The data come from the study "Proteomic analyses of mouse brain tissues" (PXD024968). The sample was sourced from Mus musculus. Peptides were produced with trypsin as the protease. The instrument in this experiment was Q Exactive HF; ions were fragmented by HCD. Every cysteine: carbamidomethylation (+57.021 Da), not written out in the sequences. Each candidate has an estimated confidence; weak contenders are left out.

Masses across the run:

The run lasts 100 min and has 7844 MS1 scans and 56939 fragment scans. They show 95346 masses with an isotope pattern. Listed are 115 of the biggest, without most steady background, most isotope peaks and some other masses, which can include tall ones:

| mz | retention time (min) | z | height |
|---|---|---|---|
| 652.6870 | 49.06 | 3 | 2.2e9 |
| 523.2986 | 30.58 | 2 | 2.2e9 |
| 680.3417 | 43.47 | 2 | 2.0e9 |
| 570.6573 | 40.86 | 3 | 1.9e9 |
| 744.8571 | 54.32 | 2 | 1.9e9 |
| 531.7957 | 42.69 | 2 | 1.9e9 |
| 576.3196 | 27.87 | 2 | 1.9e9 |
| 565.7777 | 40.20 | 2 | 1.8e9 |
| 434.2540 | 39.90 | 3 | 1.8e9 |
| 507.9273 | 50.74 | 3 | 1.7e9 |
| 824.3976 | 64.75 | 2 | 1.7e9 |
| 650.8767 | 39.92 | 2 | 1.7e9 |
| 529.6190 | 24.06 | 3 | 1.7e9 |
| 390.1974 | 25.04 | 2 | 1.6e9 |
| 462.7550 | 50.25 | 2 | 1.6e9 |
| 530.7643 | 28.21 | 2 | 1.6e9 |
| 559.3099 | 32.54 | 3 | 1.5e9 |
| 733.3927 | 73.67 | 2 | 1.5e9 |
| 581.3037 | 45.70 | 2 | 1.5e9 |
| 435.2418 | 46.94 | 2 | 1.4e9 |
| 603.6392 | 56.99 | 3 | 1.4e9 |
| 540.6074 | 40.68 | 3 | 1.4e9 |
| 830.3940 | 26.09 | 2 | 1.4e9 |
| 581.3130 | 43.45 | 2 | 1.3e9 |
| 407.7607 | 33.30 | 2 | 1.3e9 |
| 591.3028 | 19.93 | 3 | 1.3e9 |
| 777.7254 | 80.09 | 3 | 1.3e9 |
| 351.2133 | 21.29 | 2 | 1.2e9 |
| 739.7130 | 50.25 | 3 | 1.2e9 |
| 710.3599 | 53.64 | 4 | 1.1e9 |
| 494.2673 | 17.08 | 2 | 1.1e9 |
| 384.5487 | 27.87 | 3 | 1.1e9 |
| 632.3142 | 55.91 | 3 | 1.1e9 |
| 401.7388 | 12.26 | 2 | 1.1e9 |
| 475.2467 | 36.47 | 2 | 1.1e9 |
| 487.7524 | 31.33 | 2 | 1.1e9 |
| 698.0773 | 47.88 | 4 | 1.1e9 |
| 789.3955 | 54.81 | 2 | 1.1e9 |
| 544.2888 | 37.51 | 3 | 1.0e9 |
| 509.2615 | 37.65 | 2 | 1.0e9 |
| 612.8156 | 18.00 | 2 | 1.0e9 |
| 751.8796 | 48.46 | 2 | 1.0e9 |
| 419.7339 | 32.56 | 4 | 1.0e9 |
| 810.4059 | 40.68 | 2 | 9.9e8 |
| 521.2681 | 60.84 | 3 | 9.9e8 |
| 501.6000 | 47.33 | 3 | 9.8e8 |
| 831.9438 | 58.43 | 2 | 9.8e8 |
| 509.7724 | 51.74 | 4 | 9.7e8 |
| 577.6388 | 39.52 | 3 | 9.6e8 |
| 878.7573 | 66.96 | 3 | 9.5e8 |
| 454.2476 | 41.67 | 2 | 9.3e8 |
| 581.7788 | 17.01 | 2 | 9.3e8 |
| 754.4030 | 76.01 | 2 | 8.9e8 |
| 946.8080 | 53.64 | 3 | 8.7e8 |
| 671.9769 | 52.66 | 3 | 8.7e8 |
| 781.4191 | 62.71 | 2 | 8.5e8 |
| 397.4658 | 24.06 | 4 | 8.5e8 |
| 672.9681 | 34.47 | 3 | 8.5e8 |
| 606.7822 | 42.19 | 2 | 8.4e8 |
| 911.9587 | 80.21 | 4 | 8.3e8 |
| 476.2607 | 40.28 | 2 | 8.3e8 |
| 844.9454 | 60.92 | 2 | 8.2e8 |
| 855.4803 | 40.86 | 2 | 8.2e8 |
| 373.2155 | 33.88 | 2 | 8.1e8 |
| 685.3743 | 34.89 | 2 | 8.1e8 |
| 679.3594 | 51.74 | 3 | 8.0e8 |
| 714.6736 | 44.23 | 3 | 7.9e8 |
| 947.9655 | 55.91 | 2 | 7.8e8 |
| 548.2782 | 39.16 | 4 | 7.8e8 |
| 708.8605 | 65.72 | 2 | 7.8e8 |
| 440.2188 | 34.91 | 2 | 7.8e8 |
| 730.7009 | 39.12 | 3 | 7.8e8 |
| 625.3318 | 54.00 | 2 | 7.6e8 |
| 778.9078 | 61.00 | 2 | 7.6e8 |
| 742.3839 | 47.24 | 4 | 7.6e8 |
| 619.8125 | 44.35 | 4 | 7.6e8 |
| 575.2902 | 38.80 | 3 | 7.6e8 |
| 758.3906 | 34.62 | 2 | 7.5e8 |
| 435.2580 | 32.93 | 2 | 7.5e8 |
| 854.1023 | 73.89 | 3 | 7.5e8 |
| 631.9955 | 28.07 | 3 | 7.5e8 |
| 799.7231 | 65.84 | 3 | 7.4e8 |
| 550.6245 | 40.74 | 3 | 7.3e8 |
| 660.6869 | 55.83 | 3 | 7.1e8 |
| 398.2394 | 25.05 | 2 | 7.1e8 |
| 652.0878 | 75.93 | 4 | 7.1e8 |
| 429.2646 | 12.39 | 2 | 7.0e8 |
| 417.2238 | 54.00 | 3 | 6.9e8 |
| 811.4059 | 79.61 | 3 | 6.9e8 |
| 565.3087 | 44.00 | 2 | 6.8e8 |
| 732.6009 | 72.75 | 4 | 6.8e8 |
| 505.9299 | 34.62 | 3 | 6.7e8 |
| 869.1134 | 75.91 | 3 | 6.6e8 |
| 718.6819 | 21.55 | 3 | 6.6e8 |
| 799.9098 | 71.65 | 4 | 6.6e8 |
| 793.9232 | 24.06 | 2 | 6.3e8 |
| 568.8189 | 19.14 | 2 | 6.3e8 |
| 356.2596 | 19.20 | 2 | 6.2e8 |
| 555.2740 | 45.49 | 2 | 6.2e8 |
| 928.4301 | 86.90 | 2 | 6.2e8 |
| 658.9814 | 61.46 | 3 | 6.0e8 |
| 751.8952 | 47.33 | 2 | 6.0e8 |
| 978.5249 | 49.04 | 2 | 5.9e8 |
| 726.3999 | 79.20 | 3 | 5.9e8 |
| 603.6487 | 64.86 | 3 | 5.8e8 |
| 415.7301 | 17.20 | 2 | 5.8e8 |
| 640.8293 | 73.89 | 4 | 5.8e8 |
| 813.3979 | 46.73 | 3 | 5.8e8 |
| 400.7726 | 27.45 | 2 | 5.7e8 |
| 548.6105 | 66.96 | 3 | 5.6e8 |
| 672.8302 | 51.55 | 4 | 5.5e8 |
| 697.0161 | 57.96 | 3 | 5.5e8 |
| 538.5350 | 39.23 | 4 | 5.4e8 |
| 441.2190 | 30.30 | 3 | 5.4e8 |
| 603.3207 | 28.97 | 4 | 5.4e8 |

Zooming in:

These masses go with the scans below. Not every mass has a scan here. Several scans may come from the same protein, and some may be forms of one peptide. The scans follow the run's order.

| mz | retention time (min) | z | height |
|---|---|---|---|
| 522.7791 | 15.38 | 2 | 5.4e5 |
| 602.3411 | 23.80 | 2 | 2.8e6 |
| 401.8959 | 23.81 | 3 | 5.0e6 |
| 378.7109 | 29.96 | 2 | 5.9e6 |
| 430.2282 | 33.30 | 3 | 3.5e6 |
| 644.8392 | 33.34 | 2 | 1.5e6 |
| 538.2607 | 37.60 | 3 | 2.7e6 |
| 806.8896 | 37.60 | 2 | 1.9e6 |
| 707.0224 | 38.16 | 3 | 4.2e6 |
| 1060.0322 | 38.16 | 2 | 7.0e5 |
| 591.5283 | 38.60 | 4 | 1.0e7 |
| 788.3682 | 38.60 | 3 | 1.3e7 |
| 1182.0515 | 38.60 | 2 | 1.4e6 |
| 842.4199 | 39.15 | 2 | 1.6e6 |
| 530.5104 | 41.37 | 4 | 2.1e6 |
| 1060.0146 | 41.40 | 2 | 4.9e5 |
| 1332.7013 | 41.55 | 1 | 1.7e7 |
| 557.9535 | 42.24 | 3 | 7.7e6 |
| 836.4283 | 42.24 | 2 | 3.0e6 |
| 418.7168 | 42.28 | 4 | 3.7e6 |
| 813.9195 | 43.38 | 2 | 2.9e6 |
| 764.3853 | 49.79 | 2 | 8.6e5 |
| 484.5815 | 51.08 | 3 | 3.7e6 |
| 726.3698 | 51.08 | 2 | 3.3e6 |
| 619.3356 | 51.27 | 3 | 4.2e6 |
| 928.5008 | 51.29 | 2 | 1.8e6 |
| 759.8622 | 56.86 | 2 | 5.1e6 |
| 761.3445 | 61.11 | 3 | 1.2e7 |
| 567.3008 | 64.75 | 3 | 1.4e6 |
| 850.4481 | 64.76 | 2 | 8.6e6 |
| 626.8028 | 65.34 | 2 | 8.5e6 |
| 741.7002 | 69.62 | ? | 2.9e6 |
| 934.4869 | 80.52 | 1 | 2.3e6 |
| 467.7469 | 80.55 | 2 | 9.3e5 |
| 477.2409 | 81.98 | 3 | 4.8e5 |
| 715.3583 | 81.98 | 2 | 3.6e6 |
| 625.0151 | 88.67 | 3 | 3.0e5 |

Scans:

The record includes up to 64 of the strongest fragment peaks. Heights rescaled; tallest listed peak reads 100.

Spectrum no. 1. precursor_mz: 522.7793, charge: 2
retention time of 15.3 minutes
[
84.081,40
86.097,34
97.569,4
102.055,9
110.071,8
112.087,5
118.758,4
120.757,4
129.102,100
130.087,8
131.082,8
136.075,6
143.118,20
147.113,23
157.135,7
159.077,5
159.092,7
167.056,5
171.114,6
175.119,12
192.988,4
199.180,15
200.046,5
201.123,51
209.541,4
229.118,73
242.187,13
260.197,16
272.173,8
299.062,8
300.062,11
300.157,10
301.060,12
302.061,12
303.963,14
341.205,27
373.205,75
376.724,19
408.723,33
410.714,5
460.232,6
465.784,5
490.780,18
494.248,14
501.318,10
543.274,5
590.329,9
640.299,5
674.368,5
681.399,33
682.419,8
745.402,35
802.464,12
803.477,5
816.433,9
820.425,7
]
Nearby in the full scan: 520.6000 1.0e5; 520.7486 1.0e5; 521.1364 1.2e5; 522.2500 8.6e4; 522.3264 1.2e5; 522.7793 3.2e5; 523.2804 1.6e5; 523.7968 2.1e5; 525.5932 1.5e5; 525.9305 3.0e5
Peptide call: DLAPM(ox)KTPR
Chance of being right: 0.98
Protein: Kelch-like protein 41 (Klhl41, A2AUC9)
Ion assignments: y1 at 175.119, y2 at 272.173, y4 at 501.318, y6 at 745.402, y6^2 at 373.205, y7 at 816.433, y7^2 at 408.723, b2 at 229.118, b3 at 300.157, y6-64 at 681.399, y6-64^2 at 341.205, y7-64^2 at 376.724, a2 at 201.123, prec-64^2 at 490.780, Imm-K-17 at 84.081, Imm-L/I at 86.097, Imm-R-17 at 112.087

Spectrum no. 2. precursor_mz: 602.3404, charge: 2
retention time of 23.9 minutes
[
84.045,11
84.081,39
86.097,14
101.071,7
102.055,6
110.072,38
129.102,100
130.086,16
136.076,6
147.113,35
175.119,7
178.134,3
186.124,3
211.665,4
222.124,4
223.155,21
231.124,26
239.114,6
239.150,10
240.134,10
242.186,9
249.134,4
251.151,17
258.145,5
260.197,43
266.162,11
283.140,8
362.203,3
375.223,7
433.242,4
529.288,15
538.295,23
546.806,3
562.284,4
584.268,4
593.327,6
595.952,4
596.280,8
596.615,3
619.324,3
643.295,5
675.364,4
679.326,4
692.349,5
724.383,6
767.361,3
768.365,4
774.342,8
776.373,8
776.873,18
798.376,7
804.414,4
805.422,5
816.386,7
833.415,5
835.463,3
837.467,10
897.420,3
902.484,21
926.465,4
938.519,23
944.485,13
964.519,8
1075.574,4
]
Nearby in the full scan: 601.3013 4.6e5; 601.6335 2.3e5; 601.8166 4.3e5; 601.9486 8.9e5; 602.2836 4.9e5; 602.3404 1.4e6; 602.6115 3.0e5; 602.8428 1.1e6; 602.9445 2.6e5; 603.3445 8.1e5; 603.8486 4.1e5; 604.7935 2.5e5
Peptide call: KHTLSYVDIK
Chance of being right: 0.99
Protein: Succinate dehydrogenase [ubiquinone] flavoprotein subunit, mitochondrial (Sdha, Q8K2B3)
Ion assignments: y1 at 147.113, y2 at 260.197, y3 at 375.223, y6 at 724.383, y7 at 837.467, y8 at 938.519, y9 at 1075.574, y9^2 at 538.295, b2 at 266.162, b8 at 944.485, b9^2 at 529.288, y1-18 at 129.102, y1-17 at 130.086, y2-18 at 242.186, b2-17 at 249.134, b8-18 at 926.465, Imm-K-17 at 84.081, Imm-L/I at 86.097, Imm-H at 110.072, Imm-Y at 136.076

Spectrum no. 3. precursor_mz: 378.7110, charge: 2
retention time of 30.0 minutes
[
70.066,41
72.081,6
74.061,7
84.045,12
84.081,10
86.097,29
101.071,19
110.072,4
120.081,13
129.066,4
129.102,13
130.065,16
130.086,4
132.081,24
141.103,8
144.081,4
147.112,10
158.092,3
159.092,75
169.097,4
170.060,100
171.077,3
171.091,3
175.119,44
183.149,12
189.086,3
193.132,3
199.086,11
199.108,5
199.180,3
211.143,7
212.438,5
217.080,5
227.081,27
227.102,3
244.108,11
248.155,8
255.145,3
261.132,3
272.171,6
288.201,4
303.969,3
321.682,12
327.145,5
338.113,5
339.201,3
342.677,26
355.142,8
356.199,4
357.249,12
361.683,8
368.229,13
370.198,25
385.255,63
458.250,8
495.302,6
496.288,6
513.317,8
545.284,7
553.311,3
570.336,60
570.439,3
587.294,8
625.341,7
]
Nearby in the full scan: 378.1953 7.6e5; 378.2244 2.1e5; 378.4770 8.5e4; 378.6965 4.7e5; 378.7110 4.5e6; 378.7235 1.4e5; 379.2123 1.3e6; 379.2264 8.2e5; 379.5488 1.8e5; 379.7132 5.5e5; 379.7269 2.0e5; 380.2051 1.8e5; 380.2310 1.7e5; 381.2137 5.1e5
Peptide call: GAWGPLR
Chance of being right: 0.75
Protein: Cardiolipin synthase (CMP-forming) (Crls1, Q80ZM8), if the peptide is right
Ion assignments: y1 at 175.119, y2 at 288.201, y3 at 385.255, b2 at 129.066, y1-17 at 158.092, y3-17 at 368.229, a2 at 101.071, prec-17^2 at 370.198, Imm-P at 70.066, Imm-L/I at 86.097, Imm-W at 159.092

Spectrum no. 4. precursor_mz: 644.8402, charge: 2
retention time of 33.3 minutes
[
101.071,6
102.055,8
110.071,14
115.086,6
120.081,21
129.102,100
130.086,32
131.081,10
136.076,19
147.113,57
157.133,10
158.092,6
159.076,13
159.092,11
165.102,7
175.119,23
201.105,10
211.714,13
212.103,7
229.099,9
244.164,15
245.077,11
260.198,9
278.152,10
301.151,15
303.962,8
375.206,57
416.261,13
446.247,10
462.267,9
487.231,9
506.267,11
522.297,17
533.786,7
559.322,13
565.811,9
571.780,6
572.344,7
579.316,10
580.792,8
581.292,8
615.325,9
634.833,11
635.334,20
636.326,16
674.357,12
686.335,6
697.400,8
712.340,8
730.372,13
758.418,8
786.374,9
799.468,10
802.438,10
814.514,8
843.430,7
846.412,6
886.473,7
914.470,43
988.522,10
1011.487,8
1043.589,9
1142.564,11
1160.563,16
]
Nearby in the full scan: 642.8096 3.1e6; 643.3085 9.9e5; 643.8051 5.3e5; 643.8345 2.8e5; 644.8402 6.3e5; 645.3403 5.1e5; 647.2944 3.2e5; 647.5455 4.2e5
Peptide call: KGDWKDLAPMK
Chance of being right: 0.99
Protein: Kelch-like protein 41 (Klhl41, A2AUC9)
Ion assignments: y1 at 147.113, y2 at 278.152, y3 at 375.206, y4 at 446.247, y5 at 559.322, y6 at 674.357, y7 at 802.438, y8 at 988.522, y10 at 1160.563, y10^2 at 580.792, b3 at 301.151, b4 at 487.231, b5 at 615.325, b7 at 843.430, b8 at 914.470, b9^2 at 506.267, b10 at 1142.564, b10^2 at 571.780, y1-18 at 129.102, y1-17 at 130.086, b6-18 at 712.340, a8 at 886.473, prec-17^2 at 636.326, internal PM-28 at 201.105, internal PM at 229.099, Imm-W at 159.092, y10^2 13C at 581.292

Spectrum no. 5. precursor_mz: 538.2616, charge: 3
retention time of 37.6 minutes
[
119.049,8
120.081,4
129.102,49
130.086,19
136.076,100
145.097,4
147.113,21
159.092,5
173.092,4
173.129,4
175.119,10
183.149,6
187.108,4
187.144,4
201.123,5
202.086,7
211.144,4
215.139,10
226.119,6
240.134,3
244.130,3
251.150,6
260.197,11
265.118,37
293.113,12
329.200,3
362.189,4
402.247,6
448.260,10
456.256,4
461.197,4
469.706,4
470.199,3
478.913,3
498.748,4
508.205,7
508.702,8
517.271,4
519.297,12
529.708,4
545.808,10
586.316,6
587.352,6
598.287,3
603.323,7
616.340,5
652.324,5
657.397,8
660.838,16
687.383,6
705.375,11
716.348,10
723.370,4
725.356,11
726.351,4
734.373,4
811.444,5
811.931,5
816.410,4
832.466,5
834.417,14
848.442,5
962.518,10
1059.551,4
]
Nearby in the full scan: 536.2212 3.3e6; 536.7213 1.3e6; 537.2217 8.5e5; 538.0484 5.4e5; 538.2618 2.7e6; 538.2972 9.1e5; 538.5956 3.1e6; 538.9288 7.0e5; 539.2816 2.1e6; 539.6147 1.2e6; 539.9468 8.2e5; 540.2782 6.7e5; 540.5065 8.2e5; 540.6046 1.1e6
Peptide call: YEDDKKEWAGMLK
Chance of being right: 0.99
Protein: Kelch-like protein 41 (Klhl41, A2AUC9)
Ion assignments: y1 at 147.113, y2 at 260.197, y4 at 448.260, y5 at 519.297, y6 at 705.375, y7 at 834.417, y8 at 962.518, y9^2 at 545.808, y10^2 at 603.323, y11^2 at 660.838, y12^2 at 725.356, b2 at 293.113, y1-18 at 129.102, y1-17 at 130.086, y7-18 at 816.410, y11-17^2 at 652.324, y12-18^2 at 716.348, a2 at 265.118, internal DK at 244.130, Imm-Y at 136.076, Imm-W at 159.092

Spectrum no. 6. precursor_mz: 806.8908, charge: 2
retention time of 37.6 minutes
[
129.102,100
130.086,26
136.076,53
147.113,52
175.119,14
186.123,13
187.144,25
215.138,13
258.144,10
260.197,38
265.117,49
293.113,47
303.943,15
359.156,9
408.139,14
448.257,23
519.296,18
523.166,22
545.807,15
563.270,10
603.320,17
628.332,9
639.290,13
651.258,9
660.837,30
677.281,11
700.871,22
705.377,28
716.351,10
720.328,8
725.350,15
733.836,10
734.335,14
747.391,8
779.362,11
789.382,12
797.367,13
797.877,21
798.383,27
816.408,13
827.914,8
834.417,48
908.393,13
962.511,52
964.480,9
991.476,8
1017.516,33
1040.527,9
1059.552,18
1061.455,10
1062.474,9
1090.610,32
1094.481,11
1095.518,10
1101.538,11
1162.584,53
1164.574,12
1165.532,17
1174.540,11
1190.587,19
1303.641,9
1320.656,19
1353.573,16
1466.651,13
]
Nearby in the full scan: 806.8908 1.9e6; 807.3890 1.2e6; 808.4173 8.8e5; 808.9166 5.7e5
Same neutral mass as scan 5, at another charge and at about the same time. The peaks in common include that scan's y5, y6, y7, y8, y9^2, y10^2, y11^2 and y12^2.
Peptide call: YEDDKKEWAGMLK
Chance of being right: 0.99
Protein: Kelch-like protein 41 (Klhl41, A2AUC9)
Ion assignments: y1 at 147.113, y2 at 260.197, y4 at 448.257, y5 at 519.296, y6 at 705.377, y7 at 834.417, y8 at 962.511, y9 at 1090.610, y9^2 at 545.807, y10^2 at 603.320, y11 at 1320.656, y11^2 at 660.837, y12^2 at 725.350, b2 at 293.113, b3 at 408.139, b4 at 523.166, b5 at 651.258, b6 at 779.362, b7 at 908.393, b8 at 1094.481, b9 at 1165.532, b11 at 1353.573, b11^2 at 677.281, b12 at 1466.651, b12^2 at 733.836, y1-18 at 129.102, y1-17 at 130.086, y7-18 at 816.408, y11-17 at 1303.641, y12-18^2 at 716.351, a2 at 265.117, prec-18^2 at 797.877, prec-17^2 at 798.383, internal KE at 258.144, internal DDK at 359.156, Imm-Y at 136.076, b12^2 13C at 734.335

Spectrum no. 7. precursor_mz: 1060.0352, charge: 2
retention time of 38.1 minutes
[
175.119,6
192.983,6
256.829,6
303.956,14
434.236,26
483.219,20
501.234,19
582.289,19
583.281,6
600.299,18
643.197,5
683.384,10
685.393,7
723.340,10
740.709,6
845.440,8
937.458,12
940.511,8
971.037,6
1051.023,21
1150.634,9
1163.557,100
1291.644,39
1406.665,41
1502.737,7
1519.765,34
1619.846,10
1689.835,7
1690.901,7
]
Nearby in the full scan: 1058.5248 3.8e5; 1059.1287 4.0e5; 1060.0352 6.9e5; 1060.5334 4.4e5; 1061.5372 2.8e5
Peptide call: EATQAVLDKPETLSSDASTR
Chance of being right: 0.90
Protein: Very long-chain specific acyl-CoA dehydrogenase, mitochondrial (Acadvl, P50544)
Ion assignments: y1 at 175.119, y4 at 434.236, y9 at 937.458, y11 at 1163.557, y11^2 at 582.289, y12 at 1291.644, y13 at 1406.665, y14 at 1519.765, y16^2 at 845.440, b5 at 501.234, b6 at 600.299, y14-17 at 1502.737, b5-18 at 483.219, b6-17 at 583.281, prec-18^2 at 1051.023

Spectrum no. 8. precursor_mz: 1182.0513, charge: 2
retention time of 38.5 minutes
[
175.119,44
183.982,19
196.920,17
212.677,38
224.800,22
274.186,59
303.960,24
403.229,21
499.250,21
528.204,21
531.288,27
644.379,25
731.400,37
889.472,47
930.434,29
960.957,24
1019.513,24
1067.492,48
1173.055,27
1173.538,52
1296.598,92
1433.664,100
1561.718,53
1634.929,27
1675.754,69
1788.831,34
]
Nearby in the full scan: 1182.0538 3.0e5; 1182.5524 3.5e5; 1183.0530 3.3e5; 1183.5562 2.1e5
Peptide call: GKEEMLNQHDYESASLQEVR
Chance of being right: 0.99
Protein: Alpha-actinin-3 (Actn3, O88990)
Ion assignments: y1 at 175.119, y2 at 274.186, y3 at 403.229, y4 at 531.288, y5 at 644.379, y6 at 731.400, y8 at 889.472, y11 at 1296.598, y12 at 1433.664, y13 at 1561.718, y14 at 1675.754, y15 at 1788.831, b8 at 930.434, b9 at 1067.492, prec-18^2 at 1173.055, prec-17^2 at 1173.538

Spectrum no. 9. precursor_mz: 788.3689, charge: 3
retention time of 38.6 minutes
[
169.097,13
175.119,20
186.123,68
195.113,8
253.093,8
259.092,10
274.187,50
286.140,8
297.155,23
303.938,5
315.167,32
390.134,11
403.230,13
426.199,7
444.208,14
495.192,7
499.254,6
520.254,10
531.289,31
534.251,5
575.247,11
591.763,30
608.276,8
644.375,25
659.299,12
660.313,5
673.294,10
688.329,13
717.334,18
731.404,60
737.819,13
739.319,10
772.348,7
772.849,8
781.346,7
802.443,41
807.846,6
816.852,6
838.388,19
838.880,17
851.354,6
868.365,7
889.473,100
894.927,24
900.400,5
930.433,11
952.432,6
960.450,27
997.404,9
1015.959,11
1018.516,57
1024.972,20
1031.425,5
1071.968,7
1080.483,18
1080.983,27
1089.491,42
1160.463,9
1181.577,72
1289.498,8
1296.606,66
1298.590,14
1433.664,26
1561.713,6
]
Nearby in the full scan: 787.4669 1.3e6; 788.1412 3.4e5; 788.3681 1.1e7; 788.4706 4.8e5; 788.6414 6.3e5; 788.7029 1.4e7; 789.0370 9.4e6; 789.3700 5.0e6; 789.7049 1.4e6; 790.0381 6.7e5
The same neutral mass as scan 8, at another charge and at about the same time. Recurring here: that scan's y3, y4, y5, y6, y8, y11, y12 and y13.
Peptide call: GKEEMLNQHDYESASLQEVR
Chance of being right: 0.99
Protein: Alpha-actinin-3 (Actn3, O88990)
Ion assignments: y1 at 175.119, y2 at 274.187, y3 at 403.230, y4 at 531.289, y5 at 644.375, y6 at 731.404, y7 at 802.443, y8 at 889.473, y9 at 1018.516, y10 at 1181.577, y11 at 1296.606, y12 at 1433.664, y12^2 at 717.334, y13 at 1561.713, y14^2 at 838.388, y15^2 at 894.927, y16^2 at 960.450, y17^2 at 1024.972, y18^2 at 1089.491, b2 at 186.123, b3 at 315.167, b4 at 444.208, b5 at 575.247, b6 at 688.329, b8 at 930.433, b9^2 at 534.251, b10^2 at 591.763, b11^2 at 673.294, b12^2 at 737.819, b14^2 at 816.852, y13-17^2 at 772.849, y17-18^2 at 1015.959, y18-18^2 at 1080.483, y18-17^2 at 1080.983, b2-17 at 169.097, b3-18 at 297.155, b4-18 at 426.199, b14-18^2 at 807.846, b15-18^2 at 851.354, internal HD at 253.093, internal EE at 259.092, internal EEM at 390.134, internal NQHD at 495.192

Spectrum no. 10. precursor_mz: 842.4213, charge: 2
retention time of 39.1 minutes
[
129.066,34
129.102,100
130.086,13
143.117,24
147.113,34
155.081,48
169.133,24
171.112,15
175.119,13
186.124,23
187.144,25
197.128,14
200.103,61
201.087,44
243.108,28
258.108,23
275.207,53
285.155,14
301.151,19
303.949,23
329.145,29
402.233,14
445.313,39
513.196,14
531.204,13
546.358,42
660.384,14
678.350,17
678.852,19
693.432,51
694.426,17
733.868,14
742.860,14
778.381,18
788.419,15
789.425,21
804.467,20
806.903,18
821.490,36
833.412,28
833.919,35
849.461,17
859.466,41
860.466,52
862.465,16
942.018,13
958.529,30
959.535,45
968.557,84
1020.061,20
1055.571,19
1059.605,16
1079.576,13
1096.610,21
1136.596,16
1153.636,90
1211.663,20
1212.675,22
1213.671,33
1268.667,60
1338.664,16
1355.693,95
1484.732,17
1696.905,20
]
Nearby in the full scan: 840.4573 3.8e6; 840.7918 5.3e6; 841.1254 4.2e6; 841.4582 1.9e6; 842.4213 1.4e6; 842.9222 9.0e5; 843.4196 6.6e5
Peptide call: AGAESDGQFQFTGIKK
Chance of being right: 0.99
Protein: ATP synthase F(0) complex subunit k, mitochondrial (Atp5mk, Q78IK2)
Ion assignments: y1 at 147.113, y2 at 275.207, y4 at 445.313, y5 at 546.358, y6 at 693.432, y7 at 821.490, y8 at 968.557, y9 at 1096.610, y10 at 1153.636, y11 at 1268.667, y12 at 1355.693, y12^2 at 678.350, y13 at 1484.732, y14^2 at 778.381, y15^2 at 806.903, b2 at 129.066, b3 at 200.103, b4 at 329.145, b6 at 531.204, y1-18 at 129.102, y1-17 at 130.086, y7-17 at 804.467, y9-17 at 1079.576, y10-17 at 1136.596, y12-17 at 1338.664, y13-18^2 at 733.868, b6-18 at 513.196, a4 at 301.151, prec-18^2 at 833.412, internal GI-28 at 143.117, internal GI at 171.112, internal AE at 201.087, internal GAE at 258.108, y12^2 13C at 678.852, prec-18^2 13C at 833.919

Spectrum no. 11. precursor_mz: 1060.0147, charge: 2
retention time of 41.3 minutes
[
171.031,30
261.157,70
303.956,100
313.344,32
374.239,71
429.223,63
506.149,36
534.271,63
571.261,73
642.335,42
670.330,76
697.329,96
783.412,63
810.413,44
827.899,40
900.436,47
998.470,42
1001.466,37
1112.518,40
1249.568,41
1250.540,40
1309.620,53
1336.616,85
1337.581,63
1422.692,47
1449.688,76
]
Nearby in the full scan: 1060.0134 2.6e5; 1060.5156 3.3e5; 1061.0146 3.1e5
Peptide call: VYGHNVISHNGMIYCLGGK
Chance of being right: 0.99
Protein: Kelch-like protein 41 (Klhl41, A2AUC9)
Ion assignments: y3 at 261.157, y4 at 374.239, y5 at 534.271, y6 at 697.329, y7 at 810.413, y9 at 998.470, y10 at 1112.518, y11 at 1249.568, y12 at 1336.616, y13 at 1449.688, y16^2 at 900.436, b5 at 571.261, b6 at 670.330, b7 at 783.412, b12 at 1309.620, b13 at 1422.692, y18-18^2 at 1001.466, a6 at 642.335

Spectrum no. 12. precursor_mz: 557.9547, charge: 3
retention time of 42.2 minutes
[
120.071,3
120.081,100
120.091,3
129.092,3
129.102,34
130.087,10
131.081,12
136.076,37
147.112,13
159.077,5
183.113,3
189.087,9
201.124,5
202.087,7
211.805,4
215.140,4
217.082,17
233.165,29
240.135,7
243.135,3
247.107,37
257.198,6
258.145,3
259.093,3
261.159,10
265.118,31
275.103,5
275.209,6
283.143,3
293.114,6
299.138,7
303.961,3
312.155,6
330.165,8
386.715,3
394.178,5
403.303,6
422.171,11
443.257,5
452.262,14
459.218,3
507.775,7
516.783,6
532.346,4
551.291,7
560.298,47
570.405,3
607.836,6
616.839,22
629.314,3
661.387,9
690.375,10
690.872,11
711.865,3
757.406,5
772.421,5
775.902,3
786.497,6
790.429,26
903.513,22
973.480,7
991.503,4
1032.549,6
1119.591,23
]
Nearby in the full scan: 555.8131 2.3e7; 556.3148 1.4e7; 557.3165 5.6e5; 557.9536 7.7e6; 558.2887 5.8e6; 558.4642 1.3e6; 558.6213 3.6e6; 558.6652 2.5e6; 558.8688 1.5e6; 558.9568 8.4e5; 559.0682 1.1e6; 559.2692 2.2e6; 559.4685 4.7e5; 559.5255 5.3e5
Peptide call: EYFLSEIEEEKKK
Chance of being right: 0.99
Protein: Kelch-like protein 41 (Klhl41, A2AUC9)
Ion assignments: y1 at 147.112, y2 at 275.209, y3 at 403.303, y4 at 532.346, y5 at 661.387, y6 at 790.429, y7 at 903.513, y7^2 at 452.262, y8 at 1032.549, y8^2 at 516.783, y9 at 1119.591, y9^2 at 560.298, y10^2 at 616.839, y11^2 at 690.375, b2 at 293.114, y1-18 at 129.102, y1-17 at 130.087, y2-18 at 257.198, y6-18 at 772.421, y6-18^2 at 386.715, y7-18^2 at 443.257, y8-18^2 at 507.775, y9-18^2 at 551.291, y10-18^2 at 607.836, b2-18 at 275.103, b3-18 at 422.171, a2 at 265.118, internal LS-18 at 183.113, internal SE-28 at 189.087, internal LS at 201.124, internal EI-28 at 215.140, internal SE at 217.082, internal FL-28 at 233.165, internal EK-18 at 240.135, internal EI at 243.135, internal EK at 258.145, internal EE at 259.093, internal FL at 261.159, internal LSE-18 at 312.155, internal LSE at 330.165, Imm-F at 120.081, Imm-Y at 136.076, y11^2 13C at 690.872

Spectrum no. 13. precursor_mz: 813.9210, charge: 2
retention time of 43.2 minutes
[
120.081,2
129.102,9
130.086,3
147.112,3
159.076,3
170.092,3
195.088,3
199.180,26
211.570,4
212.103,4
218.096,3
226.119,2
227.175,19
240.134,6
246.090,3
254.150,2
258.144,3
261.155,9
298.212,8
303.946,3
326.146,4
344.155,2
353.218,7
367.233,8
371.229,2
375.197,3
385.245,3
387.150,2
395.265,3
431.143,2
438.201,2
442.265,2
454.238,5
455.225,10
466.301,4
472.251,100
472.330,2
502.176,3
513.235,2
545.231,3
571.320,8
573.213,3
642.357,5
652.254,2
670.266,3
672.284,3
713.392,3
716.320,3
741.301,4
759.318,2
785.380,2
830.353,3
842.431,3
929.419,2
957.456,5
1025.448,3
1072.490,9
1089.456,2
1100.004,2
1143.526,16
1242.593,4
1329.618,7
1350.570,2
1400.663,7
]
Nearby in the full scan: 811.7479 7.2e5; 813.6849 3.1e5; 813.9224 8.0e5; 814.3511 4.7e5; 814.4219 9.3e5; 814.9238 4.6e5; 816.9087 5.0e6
Peptide call: LIASVADDEAAVPNNK
Chance of being right: 0.99
Protein: L-lactate dehydrogenase B chain (Ldhb, P16125)
Ion assignments: y1 at 147.112, y2 at 261.155, y3 at 375.197, y4 at 472.251, y5 at 571.320, y6 at 642.357, y7 at 713.392, y8 at 842.431, y9 at 957.456, y10 at 1072.490, y11 at 1143.526, y12 at 1242.593, y13 at 1329.618, y14 at 1400.663, b2 at 227.175, b3 at 298.212, b4 at 385.245, y1-18 at 129.102, y1-17 at 130.086, y4-18 at 454.238, y4-17 at 455.225, b4-18 at 367.233, b5-18 at 466.301, a2 at 199.180, internal AS at 159.076, internal PN at 212.103, internal ASV-18 at 240.134, internal ASV at 258.144, internal PNN at 326.146, internal IASV at 371.229, internal DEAA at 387.150, internal ADDE at 431.143

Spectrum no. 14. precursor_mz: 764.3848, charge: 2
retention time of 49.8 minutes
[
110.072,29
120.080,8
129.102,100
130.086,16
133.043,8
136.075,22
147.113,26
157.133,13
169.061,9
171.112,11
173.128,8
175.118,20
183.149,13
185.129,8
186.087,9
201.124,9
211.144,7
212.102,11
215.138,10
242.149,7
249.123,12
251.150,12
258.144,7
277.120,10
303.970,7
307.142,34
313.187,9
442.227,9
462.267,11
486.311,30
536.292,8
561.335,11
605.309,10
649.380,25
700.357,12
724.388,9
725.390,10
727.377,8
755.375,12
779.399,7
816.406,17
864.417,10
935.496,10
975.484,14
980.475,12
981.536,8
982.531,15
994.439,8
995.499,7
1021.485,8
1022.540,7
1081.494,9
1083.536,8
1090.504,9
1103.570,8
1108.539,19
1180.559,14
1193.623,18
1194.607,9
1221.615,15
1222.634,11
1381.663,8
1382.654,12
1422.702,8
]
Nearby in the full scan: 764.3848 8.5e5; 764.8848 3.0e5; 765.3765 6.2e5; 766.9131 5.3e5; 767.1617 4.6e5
Peptide call: EFVSDRFVQICK
Chance of being right: 0.90
Protein: Kelch-like protein 41 (Klhl41, A2AUC9)
Ion assignments: y1 at 147.113, y2 at 307.142, b2 at 277.120, b8 at 980.475, b9 at 1108.539, b10 at 1221.615, b11 at 1381.663, y1-18 at 129.102, y1-17 at 130.086, a2 at 249.123, a10 at 1193.623, prec-18^2 at 755.375, Imm-F at 120.080, Imm-C(cam) at 133.043

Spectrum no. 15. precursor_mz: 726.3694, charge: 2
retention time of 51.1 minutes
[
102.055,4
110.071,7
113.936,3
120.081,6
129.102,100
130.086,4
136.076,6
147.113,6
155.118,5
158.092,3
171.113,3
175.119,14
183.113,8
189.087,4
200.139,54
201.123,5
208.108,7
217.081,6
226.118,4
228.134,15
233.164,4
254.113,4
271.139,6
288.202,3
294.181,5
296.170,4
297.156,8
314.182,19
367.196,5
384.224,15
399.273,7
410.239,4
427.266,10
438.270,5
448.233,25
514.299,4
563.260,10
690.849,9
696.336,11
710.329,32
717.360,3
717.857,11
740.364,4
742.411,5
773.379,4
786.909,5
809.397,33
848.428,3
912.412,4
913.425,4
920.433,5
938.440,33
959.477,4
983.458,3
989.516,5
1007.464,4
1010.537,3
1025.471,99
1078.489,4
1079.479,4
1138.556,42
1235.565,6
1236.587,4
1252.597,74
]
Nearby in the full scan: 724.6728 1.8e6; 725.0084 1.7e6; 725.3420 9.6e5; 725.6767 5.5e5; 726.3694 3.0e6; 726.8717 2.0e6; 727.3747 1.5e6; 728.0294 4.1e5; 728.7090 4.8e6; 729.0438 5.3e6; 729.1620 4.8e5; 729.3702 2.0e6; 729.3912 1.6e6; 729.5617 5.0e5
Peptide call: AKNLSEVFDCIR
Chance of being right: 0.99
Protein: Kelch-like protein 41 (Klhl41, A2AUC9)
Ion assignments: y1 at 175.119, y2 at 288.202, y3 at 448.233, y4 at 563.260, y5 at 710.329, y6 at 809.397, y7 at 938.440, y8 at 1025.471, y9 at 1138.556, y10 at 1252.597, y11^2 at 690.849, b2 at 200.139, b3 at 314.182, b4 at 427.266, b5 at 514.299, b7 at 742.411, y1-17 at 158.092, y7-18 at 920.433, y8-18 at 1007.464, y10-17 at 1235.565, b2-17 at 183.113, b3-18 at 296.170, b3-17 at 297.156, b4-17 at 410.239, a4 at 399.273, prec-18^2 at 717.360, prec-17^2 at 717.857, internal SE-28 at 189.087, internal LS at 201.123, internal SE at 217.081, internal NL at 228.134, Imm-E at 102.055, Imm-F at 120.081

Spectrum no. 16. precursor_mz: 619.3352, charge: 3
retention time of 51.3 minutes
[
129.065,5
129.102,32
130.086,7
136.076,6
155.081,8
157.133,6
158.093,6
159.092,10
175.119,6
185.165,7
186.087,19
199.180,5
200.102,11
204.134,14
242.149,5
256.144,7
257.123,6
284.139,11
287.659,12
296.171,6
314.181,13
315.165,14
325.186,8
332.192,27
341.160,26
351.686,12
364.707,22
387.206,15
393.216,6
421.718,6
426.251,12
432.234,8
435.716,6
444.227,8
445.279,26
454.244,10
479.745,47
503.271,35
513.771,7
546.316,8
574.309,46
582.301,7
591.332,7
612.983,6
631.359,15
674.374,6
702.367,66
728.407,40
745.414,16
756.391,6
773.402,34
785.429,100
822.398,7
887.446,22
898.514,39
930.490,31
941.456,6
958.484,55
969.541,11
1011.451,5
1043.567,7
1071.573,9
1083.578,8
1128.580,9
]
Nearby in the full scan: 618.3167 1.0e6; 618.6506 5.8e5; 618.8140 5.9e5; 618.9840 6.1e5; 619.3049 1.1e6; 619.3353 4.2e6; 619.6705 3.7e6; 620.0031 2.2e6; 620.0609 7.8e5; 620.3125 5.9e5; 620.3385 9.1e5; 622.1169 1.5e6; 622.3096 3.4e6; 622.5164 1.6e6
Peptide call: RQFAAQANAIGPWIQGK
Chance of being right: 0.99
Protein: Alpha-actinin-3 (Actn3, O88990)
Ion assignments: y2 at 204.134, y3 at 332.192, y4 at 445.279, y5 at 631.359, y6 at 728.407, y6^2 at 364.707, y7 at 785.429, y7^2 at 393.216, y8 at 898.514, y9 at 969.541, b3 at 432.234, b4 at 503.271, b5 at 574.309, b5^2 at 287.659, b6 at 702.367, b6^2 at 351.686, b7 at 773.402, b7^2 at 387.206, b8 at 887.446, b8^2 at 444.227, b9 at 958.484, b9^2 at 479.745, b10 at 1071.573, b11 at 1128.580, y1-18 at 129.102, y1-17 at 130.086, y3-18 at 314.181, y3-17 at 315.165, b8-17^2 at 435.716, b9-17 at 941.456, a5 at 546.316, a6 at 674.374, a9 at 930.490, a10 at 1043.567, internal GP at 155.081, internal AN-28 at 158.093, internal AN at 186.087, internal AQ at 200.102, internal IQ at 242.149, internal PW-28 at 256.144, internal ANA at 257.123, internal PW at 284.139, internal GPW at 341.160, internal IGPW at 454.244, internal PWIQG at 582.301, Imm-W at 159.092

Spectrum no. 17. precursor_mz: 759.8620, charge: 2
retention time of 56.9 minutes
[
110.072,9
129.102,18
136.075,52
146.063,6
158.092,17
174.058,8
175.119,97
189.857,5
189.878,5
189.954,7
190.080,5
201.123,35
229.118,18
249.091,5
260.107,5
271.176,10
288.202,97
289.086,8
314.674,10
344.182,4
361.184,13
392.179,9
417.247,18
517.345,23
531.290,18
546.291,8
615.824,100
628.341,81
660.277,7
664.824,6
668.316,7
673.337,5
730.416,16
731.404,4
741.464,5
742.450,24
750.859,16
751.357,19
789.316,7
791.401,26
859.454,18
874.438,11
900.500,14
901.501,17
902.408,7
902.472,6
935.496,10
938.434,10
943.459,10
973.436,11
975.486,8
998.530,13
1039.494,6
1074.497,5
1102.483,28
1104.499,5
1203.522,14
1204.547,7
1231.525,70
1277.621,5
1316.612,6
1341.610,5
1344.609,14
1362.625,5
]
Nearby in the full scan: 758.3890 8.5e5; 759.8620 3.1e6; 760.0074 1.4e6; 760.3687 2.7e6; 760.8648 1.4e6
Peptide call: (ac)-MDSQRELAEELR
Chance of being right: 0.99
Protein: Kelch-like protein 41 (Klhl41, A2AUC9)
Ion assignments: y1 at 175.119, y2 at 288.202, y3 at 417.247, y4 at 546.291, y6 at 730.416, y7 at 859.454, y10^2 at 615.824, y11^2 at 673.337, b1 at 174.058, b2 at 289.086, b5 at 660.277, b6 at 789.316, b7 at 902.408, b8 at 973.436, b9 at 1102.483, b10 at 1231.525, b11 at 1344.609, y1-17 at 158.092, y2-17 at 271.176, y8-17 at 998.530, y11-17^2 at 664.824, a1 at 146.063, a10 at 1203.522, a11 at 1316.612, prec-18^2 at 750.859, prec-17^2 at 751.357

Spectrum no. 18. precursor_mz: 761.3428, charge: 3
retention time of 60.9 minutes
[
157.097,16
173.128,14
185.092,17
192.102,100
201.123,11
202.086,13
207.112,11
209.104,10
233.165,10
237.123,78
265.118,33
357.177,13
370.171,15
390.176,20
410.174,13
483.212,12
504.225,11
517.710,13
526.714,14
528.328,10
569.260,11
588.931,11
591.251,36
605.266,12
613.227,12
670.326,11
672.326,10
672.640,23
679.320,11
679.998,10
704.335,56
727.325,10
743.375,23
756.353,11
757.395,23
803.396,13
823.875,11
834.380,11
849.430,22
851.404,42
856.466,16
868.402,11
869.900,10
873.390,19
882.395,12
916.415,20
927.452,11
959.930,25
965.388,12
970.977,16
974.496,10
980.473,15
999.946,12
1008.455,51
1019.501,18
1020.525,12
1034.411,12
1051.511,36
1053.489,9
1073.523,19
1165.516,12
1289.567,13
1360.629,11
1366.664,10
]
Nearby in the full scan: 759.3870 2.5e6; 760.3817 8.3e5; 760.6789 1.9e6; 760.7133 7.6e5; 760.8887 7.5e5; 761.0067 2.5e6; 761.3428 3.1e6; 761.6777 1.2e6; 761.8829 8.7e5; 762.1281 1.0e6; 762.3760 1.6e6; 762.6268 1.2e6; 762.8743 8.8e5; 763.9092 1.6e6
Peptide call: no peptide assigned

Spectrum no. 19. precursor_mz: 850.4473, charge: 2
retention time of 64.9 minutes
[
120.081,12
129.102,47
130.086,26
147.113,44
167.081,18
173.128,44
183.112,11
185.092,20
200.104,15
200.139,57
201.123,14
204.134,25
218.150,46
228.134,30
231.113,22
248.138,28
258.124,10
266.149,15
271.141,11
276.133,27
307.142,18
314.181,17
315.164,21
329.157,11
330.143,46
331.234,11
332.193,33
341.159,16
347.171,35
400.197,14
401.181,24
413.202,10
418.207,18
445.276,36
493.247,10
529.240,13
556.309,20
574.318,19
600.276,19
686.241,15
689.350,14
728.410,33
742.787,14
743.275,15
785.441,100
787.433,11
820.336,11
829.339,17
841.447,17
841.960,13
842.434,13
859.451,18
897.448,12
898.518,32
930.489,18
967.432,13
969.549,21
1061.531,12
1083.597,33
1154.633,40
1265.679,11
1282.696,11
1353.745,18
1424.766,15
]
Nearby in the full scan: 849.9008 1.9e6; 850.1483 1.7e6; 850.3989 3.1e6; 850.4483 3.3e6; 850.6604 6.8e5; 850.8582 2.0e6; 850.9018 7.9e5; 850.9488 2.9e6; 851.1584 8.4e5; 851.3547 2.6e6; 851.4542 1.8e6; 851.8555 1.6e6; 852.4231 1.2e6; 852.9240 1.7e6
Compared with scan 16, the neutral mass is about 156.10 Da lighter. Shared peaks include that scan's y2, y3, y4, y6, y7, y8 and y9. Moved by the same mass: that scan's b3 to 276.133 (b2 here), b4 to 347.171 (b3 here), b5 to 418.207 (b4 here).
Peptide call: QFAAQANAIGPWIQGK
Chance of being right: 0.99
Protein: Alpha-actinin-3 (Actn3, O88990)
Ion assignments: y1 at 147.113, y2 at 204.134, y3 at 332.193, y4 at 445.276, y6 at 728.410, y7 at 785.441, y8 at 898.518, y9 at 969.549, y10 at 1083.597, y11 at 1154.633, y12 at 1282.696, y13 at 1353.745, y14 at 1424.766, b2 at 276.133, b3 at 347.171, b4 at 418.207, y1-18 at 129.102, y1-17 at 130.086, y3-18 at 314.181, y3-17 at 315.164, y12-17 at 1265.679, b2-18 at 258.124, b3-18 at 329.157, b3-17 at 330.143, b4-18 at 400.197, b4-17 at 401.181, b5-17 at 529.240, b6-17 at 600.276, b9-18 at 897.448, a2 at 248.138, prec-18^2 at 841.447, internal AQ at 200.104, internal AAQ at 271.141, internal GPW at 341.159, Imm-F at 120.081

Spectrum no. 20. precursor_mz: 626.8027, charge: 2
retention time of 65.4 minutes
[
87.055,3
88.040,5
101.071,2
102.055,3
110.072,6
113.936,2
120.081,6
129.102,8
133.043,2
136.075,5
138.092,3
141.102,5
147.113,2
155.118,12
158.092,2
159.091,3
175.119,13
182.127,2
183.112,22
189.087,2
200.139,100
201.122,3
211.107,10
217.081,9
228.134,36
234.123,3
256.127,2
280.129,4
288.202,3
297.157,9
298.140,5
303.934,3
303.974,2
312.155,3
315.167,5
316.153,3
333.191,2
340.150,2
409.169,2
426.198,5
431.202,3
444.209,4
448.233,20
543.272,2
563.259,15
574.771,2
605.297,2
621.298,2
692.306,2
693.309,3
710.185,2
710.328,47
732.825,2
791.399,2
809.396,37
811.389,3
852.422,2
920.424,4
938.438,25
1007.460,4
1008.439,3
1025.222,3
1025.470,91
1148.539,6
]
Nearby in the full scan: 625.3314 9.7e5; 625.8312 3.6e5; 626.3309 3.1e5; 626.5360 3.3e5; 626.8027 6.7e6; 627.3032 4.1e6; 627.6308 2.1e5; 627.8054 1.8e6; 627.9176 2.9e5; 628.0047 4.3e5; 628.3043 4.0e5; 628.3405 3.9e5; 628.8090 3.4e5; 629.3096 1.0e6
Compared with scan 15, this peptide measures about 199.13 Da lighter. The peaks in common include that scan's y1, y2, y3, y4, y5, y6, y7 and y8. Moved by the same mass: scan 15's b4 to 228.134 (b2 here), b5 to 315.167 (b3 here), b7 to 543.272 (b5 here).
Peptide call: NLSEVFDCIR
Chance of being right: 0.99
Protein: Kelch-like protein 41 (Klhl41, A2AUC9)
Ion assignments: y1 at 175.119, y2 at 288.202, y3 at 448.233, y4 at 563.259, y5 at 710.328, y6 at 809.396, y7 at 938.438, y8 at 1025.470, b2 at 228.134, b3 at 315.167, b4 at 444.209, b5 at 543.272, y1-17 at 158.092, y3-17 at 431.202, y7-18 at 920.424, y8-18 at 1007.460, y8-17 at 1008.439, b2-17 at 211.107, b3-18 at 297.157, b3-17 at 298.140, b4-18 at 426.198, a1 at 87.055, a2 at 200.139, internal LS-18 at 183.112, internal SE-28 at 189.087, internal LS at 201.122, internal SE at 217.081, Imm-D at 88.040, Imm-E at 102.055, Imm-F at 120.081, Imm-C(cam) at 133.043

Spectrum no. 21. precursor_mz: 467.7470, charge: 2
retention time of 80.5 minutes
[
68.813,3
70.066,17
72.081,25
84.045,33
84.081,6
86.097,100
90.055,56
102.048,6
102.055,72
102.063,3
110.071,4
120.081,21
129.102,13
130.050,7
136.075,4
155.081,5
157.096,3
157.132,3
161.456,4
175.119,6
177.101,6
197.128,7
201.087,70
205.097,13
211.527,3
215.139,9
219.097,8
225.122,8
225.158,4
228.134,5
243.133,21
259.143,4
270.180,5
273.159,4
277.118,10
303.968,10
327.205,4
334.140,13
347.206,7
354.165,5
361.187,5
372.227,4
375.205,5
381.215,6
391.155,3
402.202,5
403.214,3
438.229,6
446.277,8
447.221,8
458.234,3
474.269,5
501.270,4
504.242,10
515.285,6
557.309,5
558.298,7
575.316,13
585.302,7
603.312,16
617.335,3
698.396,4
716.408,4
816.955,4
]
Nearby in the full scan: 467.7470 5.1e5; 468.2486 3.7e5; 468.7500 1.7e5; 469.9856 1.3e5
Peptide call: VGLGFELEA
Chance of being right: 0.99
Protein: Non-selective voltage-gated ion channel VDAC3 (Vdac3, Q60931)
Ion assignments: y1 at 90.055, y2 at 219.097, b2 at 157.096, b3 at 270.180, b4 at 327.205, b5 at 474.269, b6 at 603.312, y2-18 at 201.087, b6-18 at 585.302, a2 at 129.102, a5 at 446.277, a6 at 575.316, internal GF-28 at 177.101, internal GF at 205.097, internal EL-28 at 215.139, internal EL-18 at 225.122, internal GLG at 228.134, internal EL at 243.133, internal FE at 277.118, internal GFE at 334.140, internal GLGF at 375.205, internal LGFE at 447.221, Imm-V at 72.081, Imm-E-18 at 84.045, Imm-L/I at 86.097, Imm-E at 102.055, Imm-F at 120.081

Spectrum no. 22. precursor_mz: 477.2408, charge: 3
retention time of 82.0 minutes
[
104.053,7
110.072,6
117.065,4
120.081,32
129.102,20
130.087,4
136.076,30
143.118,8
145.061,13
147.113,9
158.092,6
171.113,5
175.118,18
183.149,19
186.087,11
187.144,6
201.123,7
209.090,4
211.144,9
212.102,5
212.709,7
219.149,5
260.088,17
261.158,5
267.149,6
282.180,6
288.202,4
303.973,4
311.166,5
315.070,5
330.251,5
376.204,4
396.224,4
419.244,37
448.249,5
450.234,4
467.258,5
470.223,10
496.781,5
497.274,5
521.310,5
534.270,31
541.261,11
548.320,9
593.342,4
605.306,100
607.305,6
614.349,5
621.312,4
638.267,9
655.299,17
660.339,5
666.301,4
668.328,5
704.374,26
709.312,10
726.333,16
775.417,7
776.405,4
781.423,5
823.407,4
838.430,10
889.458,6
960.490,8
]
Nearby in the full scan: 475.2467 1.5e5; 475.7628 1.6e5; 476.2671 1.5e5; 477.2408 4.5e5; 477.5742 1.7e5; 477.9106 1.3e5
Peptide call: SGDPIANAVADMLR
Chance of being right: 0.99
Protein: Tropomodulin-4 (Tmod4, Q9JLH8)
Ion assignments: y1 at 175.118, y2 at 288.202, y3 at 419.244, y4 at 534.270, y5 at 605.306, y6 at 704.374, y7 at 775.417, y8 at 889.458, y9 at 960.490, b2 at 145.061, b3 at 260.088, b5 at 470.223, b6 at 541.261, b7 at 655.299, b8 at 726.333, y1-17 at 158.092, b8-17 at 709.312, a2 at 117.065, internal AV-28 at 143.118, internal AV at 171.113, internal PI-28 at 183.149, internal AN at 186.087, internal PI at 211.144, internal PIA at 282.180, internal PIAN at 396.224, internal PIANA at 467.258, Imm-M at 104.053

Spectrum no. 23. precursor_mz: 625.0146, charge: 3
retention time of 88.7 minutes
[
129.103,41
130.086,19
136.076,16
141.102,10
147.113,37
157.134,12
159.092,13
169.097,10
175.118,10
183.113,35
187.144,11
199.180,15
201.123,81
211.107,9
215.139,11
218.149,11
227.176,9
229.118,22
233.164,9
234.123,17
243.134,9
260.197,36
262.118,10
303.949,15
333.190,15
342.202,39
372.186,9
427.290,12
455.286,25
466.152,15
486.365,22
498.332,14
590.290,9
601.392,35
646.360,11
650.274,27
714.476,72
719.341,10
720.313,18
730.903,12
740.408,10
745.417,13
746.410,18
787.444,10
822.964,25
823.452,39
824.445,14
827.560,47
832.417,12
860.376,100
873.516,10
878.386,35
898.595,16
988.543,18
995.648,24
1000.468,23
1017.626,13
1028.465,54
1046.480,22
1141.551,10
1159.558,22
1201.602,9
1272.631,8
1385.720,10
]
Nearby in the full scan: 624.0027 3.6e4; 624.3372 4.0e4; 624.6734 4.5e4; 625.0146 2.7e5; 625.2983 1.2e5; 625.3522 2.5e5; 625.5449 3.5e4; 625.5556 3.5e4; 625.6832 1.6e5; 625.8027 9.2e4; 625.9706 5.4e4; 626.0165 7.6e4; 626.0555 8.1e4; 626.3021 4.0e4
Peptide call: EVALDNVDPAILDLIIK with a sodium ion in place of a proton (+21.982 Da) (unlocalised)
Chance of being right: 0.90
Protein: Kelch-like protein 41 (Klhl41, A2AUC9)
Ion assignments: y1 at 147.113, y2 at 260.197, y3^2 at 187.144, y4 at 486.365, y5 at 601.392, y6 at 714.476, y7 at 827.560, y8 at 898.595, y9 at 995.648, y9^2 at 498.332, y13^2 at 730.903, y14^2 at 787.444, y15^2 at 822.964, b2 at 229.118, b8 at 878.386, b10 at 1046.480, b11 at 1159.558, y1-18 at 129.103, y1-17 at 130.086, b2-18 at 211.107, b8-18 at 860.376, b10-18 at 1028.465, b11-18 at 1141.551, a2 at 201.123, internal PA-28 at 141.102, internal PA at 169.097, internal IL-28 at 199.180, internal IL at 227.176, internal ILD at 342.202, internal ILDL at 455.286, internal DNVD(na) at 466.152

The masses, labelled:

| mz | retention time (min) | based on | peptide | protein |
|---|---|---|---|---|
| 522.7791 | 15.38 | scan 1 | DLAPM(ox)KTPR | Klhl41 |
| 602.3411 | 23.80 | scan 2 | KHTLSYVDIK | Sdha |
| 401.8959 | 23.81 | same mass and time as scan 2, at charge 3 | KHTLSYVDIK | Sdha |
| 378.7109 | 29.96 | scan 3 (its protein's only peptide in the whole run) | GAWGPLR (uncertain) | Crls1, if the peptide is right (rests on one peptide) |
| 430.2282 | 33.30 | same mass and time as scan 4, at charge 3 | KGDWKDLAPMK | Klhl41 |
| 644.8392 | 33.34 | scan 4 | KGDWKDLAPMK | Klhl41 |
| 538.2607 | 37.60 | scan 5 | YEDDKKEWAGMLK | Klhl41 |
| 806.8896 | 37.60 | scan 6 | YEDDKKEWAGMLK | Klhl41 |
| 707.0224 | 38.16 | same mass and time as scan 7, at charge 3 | EATQAVLDKPETLSSDASTR | Acadvl |
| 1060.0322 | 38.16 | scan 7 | EATQAVLDKPETLSSDASTR | Acadvl |
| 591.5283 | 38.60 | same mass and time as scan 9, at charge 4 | GKEEMLNQHDYESASLQEVR | Actn3 |
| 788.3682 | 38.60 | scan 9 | GKEEMLNQHDYESASLQEVR | Actn3 |
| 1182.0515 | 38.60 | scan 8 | GKEEMLNQHDYESASLQEVR | Actn3 |
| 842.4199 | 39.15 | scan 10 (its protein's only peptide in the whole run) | AGAESDGQFQFTGIKK | Atp5mk (rests on one peptide) |
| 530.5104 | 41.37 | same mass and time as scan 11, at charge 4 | VYGHNVISHNGMIYCLGGK | Klhl41 |
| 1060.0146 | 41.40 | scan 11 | VYGHNVISHNGMIYCLGGK | Klhl41 |
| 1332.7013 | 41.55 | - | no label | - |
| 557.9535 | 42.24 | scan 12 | EYFLSEIEEEKKK | Klhl41 |
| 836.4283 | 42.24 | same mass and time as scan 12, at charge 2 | EYFLSEIEEEKKK | Klhl41 |
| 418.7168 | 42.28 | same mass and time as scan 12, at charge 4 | EYFLSEIEEEKKK | Klhl41 |
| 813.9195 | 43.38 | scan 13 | LIASVADDEAAVPNNK | Ldhb |
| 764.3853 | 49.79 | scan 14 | EFVSDRFVQICK | Klhl41 |
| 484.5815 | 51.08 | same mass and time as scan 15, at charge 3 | AKNLSEVFDCIR | Klhl41 |
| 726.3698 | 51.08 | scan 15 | AKNLSEVFDCIR | Klhl41 |
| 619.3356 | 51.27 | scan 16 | RQFAAQANAIGPWIQGK | Actn3 |
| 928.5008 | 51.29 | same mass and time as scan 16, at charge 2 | RQFAAQANAIGPWIQGK | Actn3 |
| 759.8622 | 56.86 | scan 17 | (ac)-MDSQRELAEELR | Klhl41 |
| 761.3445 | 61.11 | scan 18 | no label | - |
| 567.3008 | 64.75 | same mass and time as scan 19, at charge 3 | QFAAQANAIGPWIQGK | Actn3 |
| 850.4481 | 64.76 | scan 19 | QFAAQANAIGPWIQGK | Actn3 |
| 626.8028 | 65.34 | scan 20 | NLSEVFDCIR | Klhl41 |
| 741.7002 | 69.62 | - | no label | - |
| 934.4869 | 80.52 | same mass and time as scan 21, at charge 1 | VGLGFELEA | Vdac3 |
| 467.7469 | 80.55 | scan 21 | VGLGFELEA | Vdac3 |
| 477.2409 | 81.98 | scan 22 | SGDPIANAVADMLR | Tmod4 |
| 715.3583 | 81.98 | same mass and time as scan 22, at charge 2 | SGDPIANAVADMLR | Tmod4 |
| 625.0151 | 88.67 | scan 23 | EVALDNVDPAILDLIIK plus a sodium ion in place of a proton (+21.982 Da), site not determined | Klhl41 |

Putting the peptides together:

- Scans 1, 4, 5, 6, 11, 12, 14, 15, 17, 20 and 23: 10 peptides of Kelch-like protein 41 (Klhl41, A2AUC9). These scans cover residues 1-12, 60-89, 156-167, 212-223, 437-455, 472-485 and 571-583 of its 606 residues.
- Scans 8, 9, 16 and 19: 3 peptides of Alpha-actinin-3 (Actn3, O88990). These scans cover residues 425-444 and 646-662 of its 900 residues.